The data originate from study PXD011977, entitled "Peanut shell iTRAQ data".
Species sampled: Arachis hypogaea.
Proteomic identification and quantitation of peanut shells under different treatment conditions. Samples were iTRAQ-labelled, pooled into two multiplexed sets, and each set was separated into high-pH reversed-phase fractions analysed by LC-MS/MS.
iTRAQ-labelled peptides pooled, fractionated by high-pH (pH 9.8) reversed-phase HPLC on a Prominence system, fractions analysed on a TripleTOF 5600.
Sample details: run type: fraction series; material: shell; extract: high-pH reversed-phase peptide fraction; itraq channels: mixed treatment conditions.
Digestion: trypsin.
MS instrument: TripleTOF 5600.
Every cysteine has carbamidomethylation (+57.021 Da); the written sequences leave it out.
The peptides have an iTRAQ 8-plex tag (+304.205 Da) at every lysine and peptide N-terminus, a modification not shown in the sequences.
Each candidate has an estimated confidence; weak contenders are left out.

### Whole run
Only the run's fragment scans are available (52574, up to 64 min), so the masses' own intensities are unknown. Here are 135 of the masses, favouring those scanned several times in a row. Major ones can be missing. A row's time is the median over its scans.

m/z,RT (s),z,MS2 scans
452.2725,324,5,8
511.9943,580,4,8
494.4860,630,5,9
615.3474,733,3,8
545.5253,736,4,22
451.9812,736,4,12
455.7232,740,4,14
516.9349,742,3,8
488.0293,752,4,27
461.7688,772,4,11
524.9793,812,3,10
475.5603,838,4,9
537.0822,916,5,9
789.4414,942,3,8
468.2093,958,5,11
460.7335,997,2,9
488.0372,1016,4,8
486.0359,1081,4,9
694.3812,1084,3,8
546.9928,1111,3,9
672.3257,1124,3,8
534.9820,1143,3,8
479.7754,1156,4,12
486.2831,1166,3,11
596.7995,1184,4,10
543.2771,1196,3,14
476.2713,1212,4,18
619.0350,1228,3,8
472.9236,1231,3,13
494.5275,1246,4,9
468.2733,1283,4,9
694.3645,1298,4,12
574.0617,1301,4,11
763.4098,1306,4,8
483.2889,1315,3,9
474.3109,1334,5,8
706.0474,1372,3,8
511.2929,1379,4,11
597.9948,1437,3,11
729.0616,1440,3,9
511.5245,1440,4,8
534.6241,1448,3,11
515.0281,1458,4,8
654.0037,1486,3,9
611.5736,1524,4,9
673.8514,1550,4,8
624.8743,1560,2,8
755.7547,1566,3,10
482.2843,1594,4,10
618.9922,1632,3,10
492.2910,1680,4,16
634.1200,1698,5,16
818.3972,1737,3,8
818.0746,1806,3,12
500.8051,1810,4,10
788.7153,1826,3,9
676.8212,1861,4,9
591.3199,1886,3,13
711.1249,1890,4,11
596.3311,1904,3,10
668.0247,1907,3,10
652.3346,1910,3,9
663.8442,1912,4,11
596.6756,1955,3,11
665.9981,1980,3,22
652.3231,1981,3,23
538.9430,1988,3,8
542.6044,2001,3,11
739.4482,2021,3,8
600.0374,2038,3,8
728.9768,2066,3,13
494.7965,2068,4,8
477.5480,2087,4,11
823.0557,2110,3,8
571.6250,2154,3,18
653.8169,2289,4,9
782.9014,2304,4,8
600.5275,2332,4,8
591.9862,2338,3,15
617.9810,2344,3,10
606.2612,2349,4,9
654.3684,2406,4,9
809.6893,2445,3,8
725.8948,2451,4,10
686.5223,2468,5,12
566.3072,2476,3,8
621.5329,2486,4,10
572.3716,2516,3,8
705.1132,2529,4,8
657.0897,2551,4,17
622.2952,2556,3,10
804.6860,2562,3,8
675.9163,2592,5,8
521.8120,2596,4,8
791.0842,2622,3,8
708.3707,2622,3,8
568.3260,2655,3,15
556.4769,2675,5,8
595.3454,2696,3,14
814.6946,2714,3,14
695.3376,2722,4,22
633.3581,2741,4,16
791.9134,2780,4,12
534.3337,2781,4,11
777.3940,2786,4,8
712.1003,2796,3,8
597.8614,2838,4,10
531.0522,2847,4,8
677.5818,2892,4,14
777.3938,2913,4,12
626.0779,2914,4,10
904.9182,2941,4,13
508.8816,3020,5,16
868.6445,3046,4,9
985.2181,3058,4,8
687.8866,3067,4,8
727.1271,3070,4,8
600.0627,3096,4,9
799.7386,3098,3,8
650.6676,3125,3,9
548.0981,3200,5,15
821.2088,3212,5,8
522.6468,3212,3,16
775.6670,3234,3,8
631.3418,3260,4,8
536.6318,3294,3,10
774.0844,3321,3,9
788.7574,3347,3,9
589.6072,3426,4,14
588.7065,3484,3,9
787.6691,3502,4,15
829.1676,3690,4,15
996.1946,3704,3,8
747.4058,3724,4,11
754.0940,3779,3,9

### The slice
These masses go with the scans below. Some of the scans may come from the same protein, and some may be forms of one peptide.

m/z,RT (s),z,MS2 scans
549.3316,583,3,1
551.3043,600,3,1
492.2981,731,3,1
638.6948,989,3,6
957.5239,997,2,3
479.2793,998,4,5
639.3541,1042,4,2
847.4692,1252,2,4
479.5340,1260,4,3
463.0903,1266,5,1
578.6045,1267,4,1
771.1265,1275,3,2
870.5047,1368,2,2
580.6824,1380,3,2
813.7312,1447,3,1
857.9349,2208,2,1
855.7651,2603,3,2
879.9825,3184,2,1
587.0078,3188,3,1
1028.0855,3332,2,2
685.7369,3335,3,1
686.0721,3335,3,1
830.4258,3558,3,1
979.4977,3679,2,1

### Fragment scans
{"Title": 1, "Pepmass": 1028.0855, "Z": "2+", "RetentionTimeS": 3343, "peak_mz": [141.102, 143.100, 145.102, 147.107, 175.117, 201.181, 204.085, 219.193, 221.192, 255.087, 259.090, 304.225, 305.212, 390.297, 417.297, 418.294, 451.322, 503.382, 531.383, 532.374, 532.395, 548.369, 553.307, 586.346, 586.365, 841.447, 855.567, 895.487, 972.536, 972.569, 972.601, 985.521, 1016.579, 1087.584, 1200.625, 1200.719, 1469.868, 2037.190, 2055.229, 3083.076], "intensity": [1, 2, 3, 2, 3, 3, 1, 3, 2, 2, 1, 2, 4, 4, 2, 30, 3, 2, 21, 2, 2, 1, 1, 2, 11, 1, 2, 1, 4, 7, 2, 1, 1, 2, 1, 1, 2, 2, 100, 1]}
Match: LLPQVLDSALDAQVLR - fairly confident
Marked peaks:
y1 175.117
y5 586.365
y9 972.536
y10 1087.584
b1 418.294
b2 531.383
b5 855.567
b11 1469.868
a1 390.297
a2 503.382
intact tag 305.212

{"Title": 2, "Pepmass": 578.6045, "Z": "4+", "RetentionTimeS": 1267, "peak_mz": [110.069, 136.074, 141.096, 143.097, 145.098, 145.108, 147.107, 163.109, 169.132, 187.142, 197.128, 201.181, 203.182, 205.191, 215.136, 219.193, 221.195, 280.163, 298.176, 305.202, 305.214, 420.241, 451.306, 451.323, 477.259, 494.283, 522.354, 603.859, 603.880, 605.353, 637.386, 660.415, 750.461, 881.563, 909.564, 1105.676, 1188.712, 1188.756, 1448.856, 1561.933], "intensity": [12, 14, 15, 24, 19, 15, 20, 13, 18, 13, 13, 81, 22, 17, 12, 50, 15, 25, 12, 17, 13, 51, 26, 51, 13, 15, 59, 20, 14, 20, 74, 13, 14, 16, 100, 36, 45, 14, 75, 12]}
Match: DGKPVTIELIDAK - confident
Marked peaks:
y1 451.323
y2 522.354
y3 637.386
y4 750.461
b1 420.241
b2 477.259
b3 909.564
b5 1105.676
b6^2 603.859
b7^2 660.415
b8 1448.856
b9 1561.933
b6-H2O 1188.712
a3 881.563
PV-CO internal 169.132
PV internal 197.128
PVT-H2O internal 280.163
PVT internal 298.176
intact tag 305.214

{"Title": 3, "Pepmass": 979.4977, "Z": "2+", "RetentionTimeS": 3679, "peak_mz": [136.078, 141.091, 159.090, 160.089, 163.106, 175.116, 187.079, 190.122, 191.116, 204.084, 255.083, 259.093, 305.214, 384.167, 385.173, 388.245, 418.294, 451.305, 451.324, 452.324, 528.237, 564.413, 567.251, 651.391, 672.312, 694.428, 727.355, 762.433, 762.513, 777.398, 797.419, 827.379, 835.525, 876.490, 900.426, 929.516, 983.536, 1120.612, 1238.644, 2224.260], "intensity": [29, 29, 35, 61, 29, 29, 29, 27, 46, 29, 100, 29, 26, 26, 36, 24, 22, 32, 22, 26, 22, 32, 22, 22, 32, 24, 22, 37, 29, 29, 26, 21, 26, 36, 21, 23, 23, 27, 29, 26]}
Match: none found

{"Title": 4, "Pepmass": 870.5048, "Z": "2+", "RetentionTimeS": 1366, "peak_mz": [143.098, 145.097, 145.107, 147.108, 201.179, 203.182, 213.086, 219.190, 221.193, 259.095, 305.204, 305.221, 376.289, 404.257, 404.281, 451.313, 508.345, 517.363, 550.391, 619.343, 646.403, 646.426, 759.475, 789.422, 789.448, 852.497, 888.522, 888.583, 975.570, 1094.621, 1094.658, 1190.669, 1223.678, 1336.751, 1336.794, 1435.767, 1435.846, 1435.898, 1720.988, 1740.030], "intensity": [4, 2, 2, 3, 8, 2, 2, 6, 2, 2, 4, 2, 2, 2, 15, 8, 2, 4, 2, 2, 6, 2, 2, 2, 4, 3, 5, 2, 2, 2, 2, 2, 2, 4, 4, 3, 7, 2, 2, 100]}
Match: VLELESTNVK - confident
Marked peaks:
y1 451.313
y2 550.391
y5 852.497
y7 1094.621
y8 1223.678
y9 1336.751
b1 404.281
b2 517.363
b3 646.403
b4 759.475
b5 888.522
b6 975.570
b8 1190.669
a1 376.289
parent 1740.030

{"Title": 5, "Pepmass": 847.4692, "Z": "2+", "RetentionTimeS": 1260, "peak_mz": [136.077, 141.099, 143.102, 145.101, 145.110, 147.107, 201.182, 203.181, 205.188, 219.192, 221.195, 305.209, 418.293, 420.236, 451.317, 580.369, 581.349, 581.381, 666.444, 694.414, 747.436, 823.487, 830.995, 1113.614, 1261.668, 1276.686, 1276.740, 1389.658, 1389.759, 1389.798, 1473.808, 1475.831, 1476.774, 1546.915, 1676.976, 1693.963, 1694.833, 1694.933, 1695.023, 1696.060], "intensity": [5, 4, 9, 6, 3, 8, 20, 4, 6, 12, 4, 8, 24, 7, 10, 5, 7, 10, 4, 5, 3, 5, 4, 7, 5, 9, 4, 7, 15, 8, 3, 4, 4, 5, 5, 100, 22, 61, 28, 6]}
Match: LYIEQYEK - confident
Marked peaks:
y1 451.317
y2 580.369
y6 1113.614
y7 1276.686
b1 418.293
b2 581.349
b4 823.487
a3 666.444
parent 1693.963
imm(Y) 136.077

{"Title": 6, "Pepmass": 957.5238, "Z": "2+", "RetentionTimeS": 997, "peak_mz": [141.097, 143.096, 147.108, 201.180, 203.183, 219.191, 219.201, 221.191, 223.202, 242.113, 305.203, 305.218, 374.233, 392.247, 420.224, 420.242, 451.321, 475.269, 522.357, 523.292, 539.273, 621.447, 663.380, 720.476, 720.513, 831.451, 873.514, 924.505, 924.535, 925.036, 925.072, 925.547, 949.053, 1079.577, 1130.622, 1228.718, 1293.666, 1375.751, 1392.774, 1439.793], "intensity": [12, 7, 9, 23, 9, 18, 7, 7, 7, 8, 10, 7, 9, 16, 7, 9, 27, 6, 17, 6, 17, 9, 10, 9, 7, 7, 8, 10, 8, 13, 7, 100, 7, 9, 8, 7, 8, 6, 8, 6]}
Match: SM(ox)PTSAALDVVAK - confident
Marked peaks:
y1 451.321
y2 522.357
b1 392.247
b2 539.273
b8 1079.577
b10 1293.666
b6-CH4SO 831.451
parent-CH4SO^2 925.547

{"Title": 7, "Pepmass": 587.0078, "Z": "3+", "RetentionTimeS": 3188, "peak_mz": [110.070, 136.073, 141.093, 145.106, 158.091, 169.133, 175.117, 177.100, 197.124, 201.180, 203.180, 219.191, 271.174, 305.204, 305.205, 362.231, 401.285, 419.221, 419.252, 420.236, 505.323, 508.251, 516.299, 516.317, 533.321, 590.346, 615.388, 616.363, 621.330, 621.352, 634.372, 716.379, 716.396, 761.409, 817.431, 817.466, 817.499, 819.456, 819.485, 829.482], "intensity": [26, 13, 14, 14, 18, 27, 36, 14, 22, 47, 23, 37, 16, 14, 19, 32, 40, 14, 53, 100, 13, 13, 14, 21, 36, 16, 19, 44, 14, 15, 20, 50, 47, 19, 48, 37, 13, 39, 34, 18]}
Match: GPAADLIPVLFGER - confident
Marked peaks:
y1 175.117
y4 508.251
y5 621.330
y7 817.466
b1 362.231
b5 716.396
b6 829.482
y1-NH3 158.091

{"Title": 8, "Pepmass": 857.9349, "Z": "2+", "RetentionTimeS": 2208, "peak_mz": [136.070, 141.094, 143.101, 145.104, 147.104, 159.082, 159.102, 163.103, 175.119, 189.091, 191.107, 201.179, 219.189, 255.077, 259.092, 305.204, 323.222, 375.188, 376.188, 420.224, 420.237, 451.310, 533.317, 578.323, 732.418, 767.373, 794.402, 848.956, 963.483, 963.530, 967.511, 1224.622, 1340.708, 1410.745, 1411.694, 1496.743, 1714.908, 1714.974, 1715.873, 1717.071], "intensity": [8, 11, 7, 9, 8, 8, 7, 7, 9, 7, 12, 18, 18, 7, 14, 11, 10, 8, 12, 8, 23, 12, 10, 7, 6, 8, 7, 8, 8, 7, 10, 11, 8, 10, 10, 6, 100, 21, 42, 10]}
Match: DASGILSPFNFSR - leaning
Marked peaks:
y1 175.119
y6 767.373
y8 967.511
y11 1224.622
b1 420.237
y6-H2O^2 375.188
parent-H2O^2 848.956
parent 1714.908

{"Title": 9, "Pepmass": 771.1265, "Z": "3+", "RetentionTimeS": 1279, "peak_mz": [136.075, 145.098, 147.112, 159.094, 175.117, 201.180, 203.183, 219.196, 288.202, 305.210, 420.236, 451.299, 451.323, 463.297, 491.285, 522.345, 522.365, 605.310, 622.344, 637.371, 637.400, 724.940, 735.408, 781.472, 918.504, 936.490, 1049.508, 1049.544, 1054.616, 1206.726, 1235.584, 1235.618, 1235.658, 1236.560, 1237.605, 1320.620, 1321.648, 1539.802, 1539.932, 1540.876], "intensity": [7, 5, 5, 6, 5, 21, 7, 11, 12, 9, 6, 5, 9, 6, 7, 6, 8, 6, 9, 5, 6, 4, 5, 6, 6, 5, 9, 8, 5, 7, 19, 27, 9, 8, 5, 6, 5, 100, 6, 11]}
Same neutral mass as scan 2, at another charge and at about the same time. The peaks in common include that scan's b1, y1, y2 and y3.
Match: DGKPVTIELIDAK - fairly confident
Marked peaks:
y1 451.323
y2 522.345
y3 637.371
b1 420.236
b6 1206.726
b8^2 724.940
b9^2 781.472
intact tag 305.210

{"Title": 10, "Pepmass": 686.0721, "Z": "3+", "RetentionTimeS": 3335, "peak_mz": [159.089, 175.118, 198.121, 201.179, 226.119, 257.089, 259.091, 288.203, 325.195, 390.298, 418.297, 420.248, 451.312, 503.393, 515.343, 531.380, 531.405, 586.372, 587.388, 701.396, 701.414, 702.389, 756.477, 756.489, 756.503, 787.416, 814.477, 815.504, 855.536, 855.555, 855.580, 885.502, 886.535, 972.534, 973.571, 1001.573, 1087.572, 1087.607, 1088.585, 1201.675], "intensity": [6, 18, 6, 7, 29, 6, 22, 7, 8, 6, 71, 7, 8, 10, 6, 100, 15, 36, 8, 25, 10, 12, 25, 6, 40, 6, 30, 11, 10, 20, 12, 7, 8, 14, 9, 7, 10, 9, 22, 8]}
Match: LLPQVLDSALDAQVLR isolated at M+1 - confident
Marked peaks:
y1 175.118
y2 288.203
y5 586.372
y6 701.396
y7 814.477
y8 885.502
y9 972.534
y10 1087.572
b1 418.297
b2 531.380
b4 756.489
b5 855.555
a1 390.298
a2 503.393
PQ internal 226.119

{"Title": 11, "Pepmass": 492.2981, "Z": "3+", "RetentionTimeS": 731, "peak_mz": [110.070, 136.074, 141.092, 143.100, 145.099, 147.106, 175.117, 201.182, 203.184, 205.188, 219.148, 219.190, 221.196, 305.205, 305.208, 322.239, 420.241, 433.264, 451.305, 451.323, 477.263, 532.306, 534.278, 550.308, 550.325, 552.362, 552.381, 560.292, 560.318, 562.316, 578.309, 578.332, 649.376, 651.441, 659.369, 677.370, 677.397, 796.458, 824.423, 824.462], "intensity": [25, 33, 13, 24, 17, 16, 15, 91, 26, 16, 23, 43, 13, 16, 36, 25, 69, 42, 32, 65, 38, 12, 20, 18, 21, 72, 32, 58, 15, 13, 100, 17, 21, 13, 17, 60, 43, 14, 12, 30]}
Match: DGTVFVTK - confident
Marked peaks:
y1 451.323
y2 552.362
y3 651.441
b1 420.241
b2 477.263
b3 578.309
b4 677.370
b5 824.462
b3-H2O 560.292
b4-H2O 659.369
a3 550.308
a5 796.458

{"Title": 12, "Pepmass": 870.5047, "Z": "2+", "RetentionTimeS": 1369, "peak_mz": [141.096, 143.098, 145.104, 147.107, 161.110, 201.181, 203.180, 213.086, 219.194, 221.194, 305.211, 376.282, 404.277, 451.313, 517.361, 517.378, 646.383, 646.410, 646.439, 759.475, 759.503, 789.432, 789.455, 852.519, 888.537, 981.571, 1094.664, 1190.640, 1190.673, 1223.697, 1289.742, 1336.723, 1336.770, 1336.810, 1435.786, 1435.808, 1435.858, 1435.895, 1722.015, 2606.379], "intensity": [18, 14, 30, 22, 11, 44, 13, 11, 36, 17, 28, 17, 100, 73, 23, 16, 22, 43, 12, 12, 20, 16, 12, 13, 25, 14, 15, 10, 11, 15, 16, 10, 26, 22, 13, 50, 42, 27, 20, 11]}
The same precursor as scan 4 and at about the same time. Recurring here: that scan's b1, b2, b3, b5, b8, y1, y8 and y9.
Match: VLELESTNVK - confident
Marked peaks:
y1 451.313
y5 852.519
y6 981.571
y7 1094.664
y8 1223.697
y9 1336.770
b1 404.277
b2 517.361
b3 646.410
b4 759.503
b5 888.537
b8 1190.673
b9 1289.742
a1 376.282

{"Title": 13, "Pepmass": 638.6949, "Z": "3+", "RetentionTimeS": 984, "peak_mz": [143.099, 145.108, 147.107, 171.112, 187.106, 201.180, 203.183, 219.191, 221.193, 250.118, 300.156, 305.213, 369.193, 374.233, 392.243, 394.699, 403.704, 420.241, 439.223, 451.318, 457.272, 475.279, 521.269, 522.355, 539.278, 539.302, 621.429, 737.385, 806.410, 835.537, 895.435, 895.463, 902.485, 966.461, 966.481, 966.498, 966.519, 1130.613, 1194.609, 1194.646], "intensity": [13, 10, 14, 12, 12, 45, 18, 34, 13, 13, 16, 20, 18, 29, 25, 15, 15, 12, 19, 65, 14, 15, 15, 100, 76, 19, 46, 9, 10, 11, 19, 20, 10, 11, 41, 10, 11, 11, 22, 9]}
Same neutral mass as scan 6, at another charge and at about the same time. Recurring here: scan 6's b1, b2, y1 and y2.
Match: SM(ox)PTSAALDVVAK - confident
Marked peaks:
y1 451.318
y2 522.355
y3 621.429
b1 392.243
b2 539.278
b4 737.385
b6 895.463
b7 966.481
b9 1194.609
b2-CH4SO 475.279
b2-H2O 521.269
b5-H2O 806.410
b7-CH4SO 902.485
VA internal 171.112
ALD internal 300.156
intact tag 305.213

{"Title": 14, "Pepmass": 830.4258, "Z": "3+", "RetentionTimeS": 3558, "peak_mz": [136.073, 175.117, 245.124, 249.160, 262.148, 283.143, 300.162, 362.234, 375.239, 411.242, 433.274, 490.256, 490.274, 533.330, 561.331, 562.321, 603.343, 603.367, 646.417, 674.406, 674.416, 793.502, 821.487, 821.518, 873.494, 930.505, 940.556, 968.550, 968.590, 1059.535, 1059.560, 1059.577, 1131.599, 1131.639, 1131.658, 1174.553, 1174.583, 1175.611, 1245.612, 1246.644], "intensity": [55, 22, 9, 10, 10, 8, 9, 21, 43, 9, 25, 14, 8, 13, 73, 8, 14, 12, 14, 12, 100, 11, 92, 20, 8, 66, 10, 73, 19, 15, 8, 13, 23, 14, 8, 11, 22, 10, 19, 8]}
Match: GAQLFFYLADEGGNVLDLSR - confident
Marked peaks:
y1 175.117
y2 262.148
y3 375.239
y4 490.256
y5 603.343
y8 873.494
y9 930.505
y10 1059.535
y11 1174.583
y12 1245.612
b1 362.234
b2 433.274
b3 561.331
b4 674.416
b5 821.487
b6 968.550
b7 1131.599
y2-NH3 245.124
a3 533.330
a4 646.417
a6 940.556
imm(Y) 136.073

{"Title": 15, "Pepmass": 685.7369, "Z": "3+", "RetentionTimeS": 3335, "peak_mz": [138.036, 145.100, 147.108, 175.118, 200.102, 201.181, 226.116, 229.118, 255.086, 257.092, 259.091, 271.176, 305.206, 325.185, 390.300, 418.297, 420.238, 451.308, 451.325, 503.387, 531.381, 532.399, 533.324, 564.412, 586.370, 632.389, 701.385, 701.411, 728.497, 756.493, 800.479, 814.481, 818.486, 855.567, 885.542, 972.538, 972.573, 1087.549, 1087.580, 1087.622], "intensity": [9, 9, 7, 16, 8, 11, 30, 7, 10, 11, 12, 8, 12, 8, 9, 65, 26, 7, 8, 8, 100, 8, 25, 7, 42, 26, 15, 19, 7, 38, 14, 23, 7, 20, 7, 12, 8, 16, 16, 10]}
Same neutral mass as scan 1, in a different charge state and at about the same time. Shared peaks include that scan's b1, b2, b5, y1, y5, y9 and y10.
Match: LLPQVLDSALDAQVLR - confident
Marked peaks:
y1 175.118
y5 586.370
y6 701.385
y7 814.481
y9 972.538
y10 1087.580
b1 418.297
b2 531.381
b4 756.493
b5 855.567
y2-NH3 271.176
a1 390.300
a2 503.387
a4 728.497
AQ internal 200.102
LD internal 229.118
PQV internal 325.185

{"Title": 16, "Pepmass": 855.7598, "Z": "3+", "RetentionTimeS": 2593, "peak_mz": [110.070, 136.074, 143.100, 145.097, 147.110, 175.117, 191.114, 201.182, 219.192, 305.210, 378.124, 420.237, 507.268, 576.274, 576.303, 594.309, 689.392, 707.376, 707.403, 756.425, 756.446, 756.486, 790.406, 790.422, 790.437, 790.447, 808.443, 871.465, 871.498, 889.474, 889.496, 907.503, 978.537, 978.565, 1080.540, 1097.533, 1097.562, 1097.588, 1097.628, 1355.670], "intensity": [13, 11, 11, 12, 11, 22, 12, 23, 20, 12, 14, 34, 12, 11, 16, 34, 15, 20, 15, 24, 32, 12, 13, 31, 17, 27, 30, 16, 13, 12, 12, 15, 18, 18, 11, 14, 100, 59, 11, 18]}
Match: DSSITVAFDDIPEDGLNSPLR - confident
Marked peaks:
y1 175.117
y7 756.446
y8 871.465
y10 1097.562
b1 420.237
b2 507.268
b3 594.309
b4 707.376
b5 808.443
b6 907.503
b7 978.537
b10 1355.670
y10-NH3 1080.540
b3-H2O 576.303
b5-H2O 790.422
b6-H2O 889.496

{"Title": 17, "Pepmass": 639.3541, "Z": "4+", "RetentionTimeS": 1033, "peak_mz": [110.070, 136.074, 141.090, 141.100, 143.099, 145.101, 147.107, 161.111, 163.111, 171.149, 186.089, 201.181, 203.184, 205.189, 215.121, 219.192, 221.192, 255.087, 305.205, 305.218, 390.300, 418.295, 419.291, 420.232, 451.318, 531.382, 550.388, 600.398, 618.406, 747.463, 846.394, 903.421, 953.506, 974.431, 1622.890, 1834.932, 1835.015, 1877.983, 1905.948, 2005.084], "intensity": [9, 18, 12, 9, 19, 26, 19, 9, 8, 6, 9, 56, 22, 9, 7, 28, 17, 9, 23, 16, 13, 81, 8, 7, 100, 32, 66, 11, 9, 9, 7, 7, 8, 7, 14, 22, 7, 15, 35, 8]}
Match: ILSEGQGYERPNEGAVVK - confident
Marked peaks:
y1 451.318
y2 550.388
y12 1622.890
b1 418.295
b2 531.382
b3 618.406
b4 747.463
b14 1834.932
b15 1905.948
b3-H2O 600.398
a1 390.300
GQ internal 186.089
imm(Y) 136.074

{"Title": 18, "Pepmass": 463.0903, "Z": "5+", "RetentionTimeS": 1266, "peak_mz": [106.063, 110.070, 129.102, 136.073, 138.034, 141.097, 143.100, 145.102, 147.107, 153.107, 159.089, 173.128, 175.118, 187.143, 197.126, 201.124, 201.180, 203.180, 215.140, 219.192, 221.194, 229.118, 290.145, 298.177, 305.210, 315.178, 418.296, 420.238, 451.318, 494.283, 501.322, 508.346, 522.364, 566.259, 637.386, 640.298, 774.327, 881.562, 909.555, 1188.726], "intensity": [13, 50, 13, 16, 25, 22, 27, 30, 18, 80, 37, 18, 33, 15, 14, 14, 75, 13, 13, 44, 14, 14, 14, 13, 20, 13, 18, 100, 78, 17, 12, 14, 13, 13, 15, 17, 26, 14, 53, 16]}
The same neutral mass as scan 2, in a different charge state and at about the same time. Shared peaks include scan 2's b1, b3, y1, y2 and y3.
Match: DGKPVTIELIDAK - fairly confident
Marked peaks:
y1 451.318
y2 522.364
y3 637.386
b1 420.238
b3 909.555
b6-H2O 1188.726
a3 881.562
PVT internal 298.177
intact tag 305.210

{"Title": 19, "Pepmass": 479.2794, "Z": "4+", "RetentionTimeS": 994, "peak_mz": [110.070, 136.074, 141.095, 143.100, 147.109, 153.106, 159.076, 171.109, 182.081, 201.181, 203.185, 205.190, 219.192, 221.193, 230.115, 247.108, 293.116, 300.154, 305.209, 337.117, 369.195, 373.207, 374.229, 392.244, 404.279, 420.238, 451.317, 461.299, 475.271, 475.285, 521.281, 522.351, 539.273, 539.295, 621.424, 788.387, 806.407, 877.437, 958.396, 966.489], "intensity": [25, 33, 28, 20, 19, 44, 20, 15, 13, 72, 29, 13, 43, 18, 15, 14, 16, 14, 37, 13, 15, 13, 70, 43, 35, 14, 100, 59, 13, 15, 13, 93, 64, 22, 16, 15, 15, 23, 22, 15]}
The same neutral mass as scan 13, at another charge and at about the same time. The peaks in common include that scan's b1, b2, b7, y1, y2 and y3.
Match: SM(ox)PTSAALDVVAK - confident
Marked peaks:
y1 451.317
y2 522.351
y3 621.424
b1 392.244
b2 539.273
b7 966.489
b5-H2O 806.407
b6-H2O 877.437
SAA internal 230.115
ALD internal 300.154

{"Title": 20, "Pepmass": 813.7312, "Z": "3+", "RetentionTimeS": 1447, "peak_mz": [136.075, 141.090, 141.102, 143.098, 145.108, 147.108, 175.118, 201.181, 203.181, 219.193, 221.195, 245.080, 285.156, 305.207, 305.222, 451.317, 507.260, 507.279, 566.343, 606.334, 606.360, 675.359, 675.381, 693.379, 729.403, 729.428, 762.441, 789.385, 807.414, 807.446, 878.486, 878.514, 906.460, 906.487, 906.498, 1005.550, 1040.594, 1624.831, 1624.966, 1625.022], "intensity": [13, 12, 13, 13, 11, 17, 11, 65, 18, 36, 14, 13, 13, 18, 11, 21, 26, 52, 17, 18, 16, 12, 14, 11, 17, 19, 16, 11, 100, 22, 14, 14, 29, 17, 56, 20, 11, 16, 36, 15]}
Match: SDVSNVVNADEFEYKD - confident
Marked peaks:
y2 566.343
y3 729.403
b2 507.279
b3 606.334
b4 693.379
b5 807.414
b6 906.487
b7 1005.550
b4-H2O 675.359
a6 878.486
VNA internal 285.156
imm(Y) 136.075

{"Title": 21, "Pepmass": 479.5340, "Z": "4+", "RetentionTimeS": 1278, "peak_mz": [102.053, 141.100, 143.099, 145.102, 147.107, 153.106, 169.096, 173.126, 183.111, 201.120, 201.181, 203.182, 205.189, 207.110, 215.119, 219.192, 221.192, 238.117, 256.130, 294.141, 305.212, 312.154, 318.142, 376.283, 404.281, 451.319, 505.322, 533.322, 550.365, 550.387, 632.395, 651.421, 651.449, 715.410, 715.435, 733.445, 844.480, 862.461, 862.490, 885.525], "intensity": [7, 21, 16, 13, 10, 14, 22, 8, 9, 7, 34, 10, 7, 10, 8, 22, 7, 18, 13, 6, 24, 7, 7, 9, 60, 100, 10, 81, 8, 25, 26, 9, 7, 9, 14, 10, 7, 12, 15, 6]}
Match: VEVTEPASFTVK - confident
Marked peaks:
y1 451.319
y2 550.387
y5 885.525
b1 404.281
b2 533.322
b3 632.395
b4 733.445
b5 862.490
b4-H2O 715.435
b5-H2O 844.480
a1 376.283
a2 505.322
PA internal 169.096
PAS-H2O internal 238.117
PAS internal 256.130
intact tag 305.212

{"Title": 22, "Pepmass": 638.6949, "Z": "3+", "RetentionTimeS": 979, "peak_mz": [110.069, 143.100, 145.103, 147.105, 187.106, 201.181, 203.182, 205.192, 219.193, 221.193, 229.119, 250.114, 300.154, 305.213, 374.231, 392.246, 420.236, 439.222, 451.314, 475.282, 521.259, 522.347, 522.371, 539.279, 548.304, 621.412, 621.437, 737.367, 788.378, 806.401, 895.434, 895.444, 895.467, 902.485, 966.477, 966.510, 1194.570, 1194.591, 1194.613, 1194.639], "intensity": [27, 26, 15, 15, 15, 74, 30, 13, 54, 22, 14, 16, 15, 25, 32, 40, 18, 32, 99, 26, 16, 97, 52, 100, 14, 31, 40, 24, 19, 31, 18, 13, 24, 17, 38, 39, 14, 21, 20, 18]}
Same precursor as scan 13 and at about the same time. Shared peaks include scan 13's b1, b2, b6, b7, b9, y1 and y2.
Match: SM(ox)PTSAALDVVAK - confident
Marked peaks:
y1 451.314
y2 522.347
y3 621.412
b1 392.246
b2 539.279
b4 737.367
b6 895.444
b7 966.477
b9 1194.591
b2-H2O 521.259
b5-H2O 806.401
b7-CH4SO 902.485
ALD internal 300.154

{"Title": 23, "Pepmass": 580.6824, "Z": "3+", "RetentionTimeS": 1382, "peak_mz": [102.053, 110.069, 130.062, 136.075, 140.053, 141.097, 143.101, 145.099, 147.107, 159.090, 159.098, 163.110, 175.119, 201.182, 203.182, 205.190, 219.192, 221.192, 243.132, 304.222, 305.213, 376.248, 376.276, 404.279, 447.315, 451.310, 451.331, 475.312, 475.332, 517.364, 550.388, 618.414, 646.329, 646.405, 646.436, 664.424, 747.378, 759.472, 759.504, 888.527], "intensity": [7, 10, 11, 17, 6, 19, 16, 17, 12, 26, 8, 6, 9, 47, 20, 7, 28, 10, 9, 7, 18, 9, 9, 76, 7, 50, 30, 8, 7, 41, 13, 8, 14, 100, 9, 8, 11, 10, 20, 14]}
The same neutral mass as scan 4, at another charge and at about the same time. The peaks in common include that scan's b1, b2, b3, b5, y1 and y2.
Match: VLELESTNVK - confident
Marked peaks:
y1 451.310
y2 550.388
y3 664.424
b1 404.279
b2 517.364
b3 646.405
b4 759.504
b5 888.527
a3 618.414
LE internal 243.132
imm(E) 102.053
intact tag 305.213

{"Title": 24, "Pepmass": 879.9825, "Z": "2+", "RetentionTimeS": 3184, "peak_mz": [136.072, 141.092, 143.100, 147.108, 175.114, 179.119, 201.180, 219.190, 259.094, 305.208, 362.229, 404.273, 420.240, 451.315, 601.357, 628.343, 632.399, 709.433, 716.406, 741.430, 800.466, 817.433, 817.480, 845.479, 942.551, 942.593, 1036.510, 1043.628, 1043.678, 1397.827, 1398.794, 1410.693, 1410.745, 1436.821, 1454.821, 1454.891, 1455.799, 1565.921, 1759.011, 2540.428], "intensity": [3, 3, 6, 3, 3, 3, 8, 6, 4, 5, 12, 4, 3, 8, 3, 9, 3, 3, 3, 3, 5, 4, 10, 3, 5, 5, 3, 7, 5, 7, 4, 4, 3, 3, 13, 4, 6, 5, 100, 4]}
Match: GPAADLIPVLFGER - fairly confident
Marked peaks:
y9 1043.628
b1 362.229
b4 601.357
b7 942.551
parent 1759.011

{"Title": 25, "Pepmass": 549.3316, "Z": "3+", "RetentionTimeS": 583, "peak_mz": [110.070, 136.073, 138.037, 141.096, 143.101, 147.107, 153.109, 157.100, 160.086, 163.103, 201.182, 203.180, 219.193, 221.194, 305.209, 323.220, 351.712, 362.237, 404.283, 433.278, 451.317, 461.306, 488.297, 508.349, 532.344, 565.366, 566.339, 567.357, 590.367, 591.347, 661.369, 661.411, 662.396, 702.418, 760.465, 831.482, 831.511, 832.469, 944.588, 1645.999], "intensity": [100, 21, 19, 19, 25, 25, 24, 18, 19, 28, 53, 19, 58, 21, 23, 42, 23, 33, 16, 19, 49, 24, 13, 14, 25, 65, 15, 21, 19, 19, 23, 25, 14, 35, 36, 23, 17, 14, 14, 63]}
Match: GVEAVAIHGGK - fairly confident
Marked peaks:
y1 451.317
y2 508.349
y3 565.366
y4 702.418
y4^2 351.712
b1 362.237
b2 461.306
b4 661.369
b5 760.465
b6 831.482
b7 944.588
parent 1645.999
imm(H) 110.070

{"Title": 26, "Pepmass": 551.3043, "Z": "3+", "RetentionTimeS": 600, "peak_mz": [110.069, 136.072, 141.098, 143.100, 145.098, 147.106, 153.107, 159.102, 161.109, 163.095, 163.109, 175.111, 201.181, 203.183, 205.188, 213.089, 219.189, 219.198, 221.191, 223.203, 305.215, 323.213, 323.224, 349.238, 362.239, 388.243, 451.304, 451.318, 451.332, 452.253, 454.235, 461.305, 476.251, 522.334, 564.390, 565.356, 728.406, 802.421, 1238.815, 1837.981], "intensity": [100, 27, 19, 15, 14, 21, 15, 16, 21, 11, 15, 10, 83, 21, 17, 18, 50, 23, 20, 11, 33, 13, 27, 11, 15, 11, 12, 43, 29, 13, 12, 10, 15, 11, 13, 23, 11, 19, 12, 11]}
Match: unidentified

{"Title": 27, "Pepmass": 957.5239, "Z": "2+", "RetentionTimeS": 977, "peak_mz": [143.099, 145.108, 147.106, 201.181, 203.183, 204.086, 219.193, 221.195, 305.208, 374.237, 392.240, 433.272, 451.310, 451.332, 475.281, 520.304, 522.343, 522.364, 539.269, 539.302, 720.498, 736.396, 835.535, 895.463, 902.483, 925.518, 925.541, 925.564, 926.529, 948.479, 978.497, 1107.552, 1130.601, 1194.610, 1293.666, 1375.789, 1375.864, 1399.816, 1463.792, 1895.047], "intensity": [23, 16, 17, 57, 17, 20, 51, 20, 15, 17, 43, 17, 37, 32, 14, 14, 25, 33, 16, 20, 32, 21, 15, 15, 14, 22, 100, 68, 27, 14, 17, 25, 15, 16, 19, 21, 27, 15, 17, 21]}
Same precursor as scan 6 and at about the same time. Shared peaks include that scan's b1, b10, y1 and y2.
Match: SM(ox)PTSAALDVVAK - confident
Marked peaks:
y1 451.310
y2 522.364
y4 720.498
y5 835.535
y11 1375.789
b1 392.240
b6 895.463
b9 1194.610
b10 1293.666
b12 1463.792
b7-H2O 948.479

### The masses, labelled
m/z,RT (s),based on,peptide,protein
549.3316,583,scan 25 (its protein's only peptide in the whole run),GVEAVAIHGGK,RNA helicase (A0A445CYT6) (rests on one peptide)
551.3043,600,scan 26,not assigned,-
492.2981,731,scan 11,DGTVFVTK,peptidylprolyl isomerase (A0A445DGU8)
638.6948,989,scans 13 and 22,SM(ox)PTSAALDVVAK,"phosphoglucomutase (alpha-D-glucose-1,6-bisphosphate-dependent) (A0A444Z2W0)"
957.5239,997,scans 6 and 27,SM(ox)PTSAALDVVAK,"phosphoglucomutase (alpha-D-glucose-1,6-bisphosphate-dependent) (A0A444Z2W0)"
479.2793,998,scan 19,SM(ox)PTSAALDVVAK,"phosphoglucomutase (alpha-D-glucose-1,6-bisphosphate-dependent) (A0A444Z2W0)"
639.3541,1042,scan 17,ILSEGQGYERPNEGAVVK,peptidylprolyl isomerase (A0A445DGU8)
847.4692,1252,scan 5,LYIEQYEK,"phosphoglucomutase (alpha-D-glucose-1,6-bisphosphate-dependent) (A0A444Z2W0)"
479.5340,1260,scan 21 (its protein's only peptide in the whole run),VEVTEPASFTVK,Single-stranded DNA binding protein Ssb-like OB fold domain-containing protein (A0A445DPJ7) (rests on one peptide)
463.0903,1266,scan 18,DGKPVTIELIDAK,dihydrolipoyl dehydrogenase (A0A445AWI7)
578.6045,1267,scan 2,DGKPVTIELIDAK,dihydrolipoyl dehydrogenase (A0A445AWI7)
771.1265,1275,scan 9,DGKPVTIELIDAK,dihydrolipoyl dehydrogenase (A0A445AWI7)
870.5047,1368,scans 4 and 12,VLELESTNVK,peptidylprolyl isomerase (A0A445DGU8)
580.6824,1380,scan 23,VLELESTNVK,peptidylprolyl isomerase (A0A445DGU8)
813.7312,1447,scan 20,SDVSNVVNADEFEYKD,"phosphoglucomutase (alpha-D-glucose-1,6-bisphosphate-dependent) (A0A444Z2W0)"
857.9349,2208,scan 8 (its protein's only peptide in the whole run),DASGILSPFNFSR (uncertain),"mannitol dehydrogenase (A0A445DQ18), if the peptide is right (rests on one peptide)"
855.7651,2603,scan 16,DSSITVAFDDIPEDGLNSPLR,DNA helicase (A0A445CLH4)
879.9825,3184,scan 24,GPAADLIPVLFGER,DNA helicase (A0A445CLH4)
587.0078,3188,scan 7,GPAADLIPVLFGER,DNA helicase (A0A445CLH4)
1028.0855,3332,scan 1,LLPQVLDSALDAQVLR,DNA helicase (A0A445CLH4)
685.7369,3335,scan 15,LLPQVLDSALDAQVLR,DNA helicase (A0A445CLH4)
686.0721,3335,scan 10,LLPQVLDSALDAQVLR isolated at M+1,DNA helicase (A0A445CLH4)
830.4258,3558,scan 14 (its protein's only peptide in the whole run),GAQLFFYLADEGGNVLDLSR,Mannosyl-oligosaccharide glucosidase (A0A444ZS71) (rests on one peptide)
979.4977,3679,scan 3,not assigned,-

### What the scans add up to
- Scans 1, 7, 10, 15, 16 and 24: 3 peptides of DNA helicase (Ahy_A06g026736, A0A445CLH4). These scans cover residues 119-139, 166-179 and 276-291 of its 834 residues.
- Scans 4, 11, 12, 17 and 23: 3 peptides of peptidylprolyl isomerase (Ahy_A04g019835, A0A445DGU8). These scans cover residues 276-293, 302-309 and 472-481 of its 550 residues.
- Scans 5, 6, 13, 19, 20, 22 and 27: 3 peptides of phosphoglucomutase (alpha-D-glucose-1,6-bisphosphate-dependent) (Ahy_A05g022320, A0A444Z2W0). These scans cover residues 345-357, 483-498 and 536-543 of its 582 residues.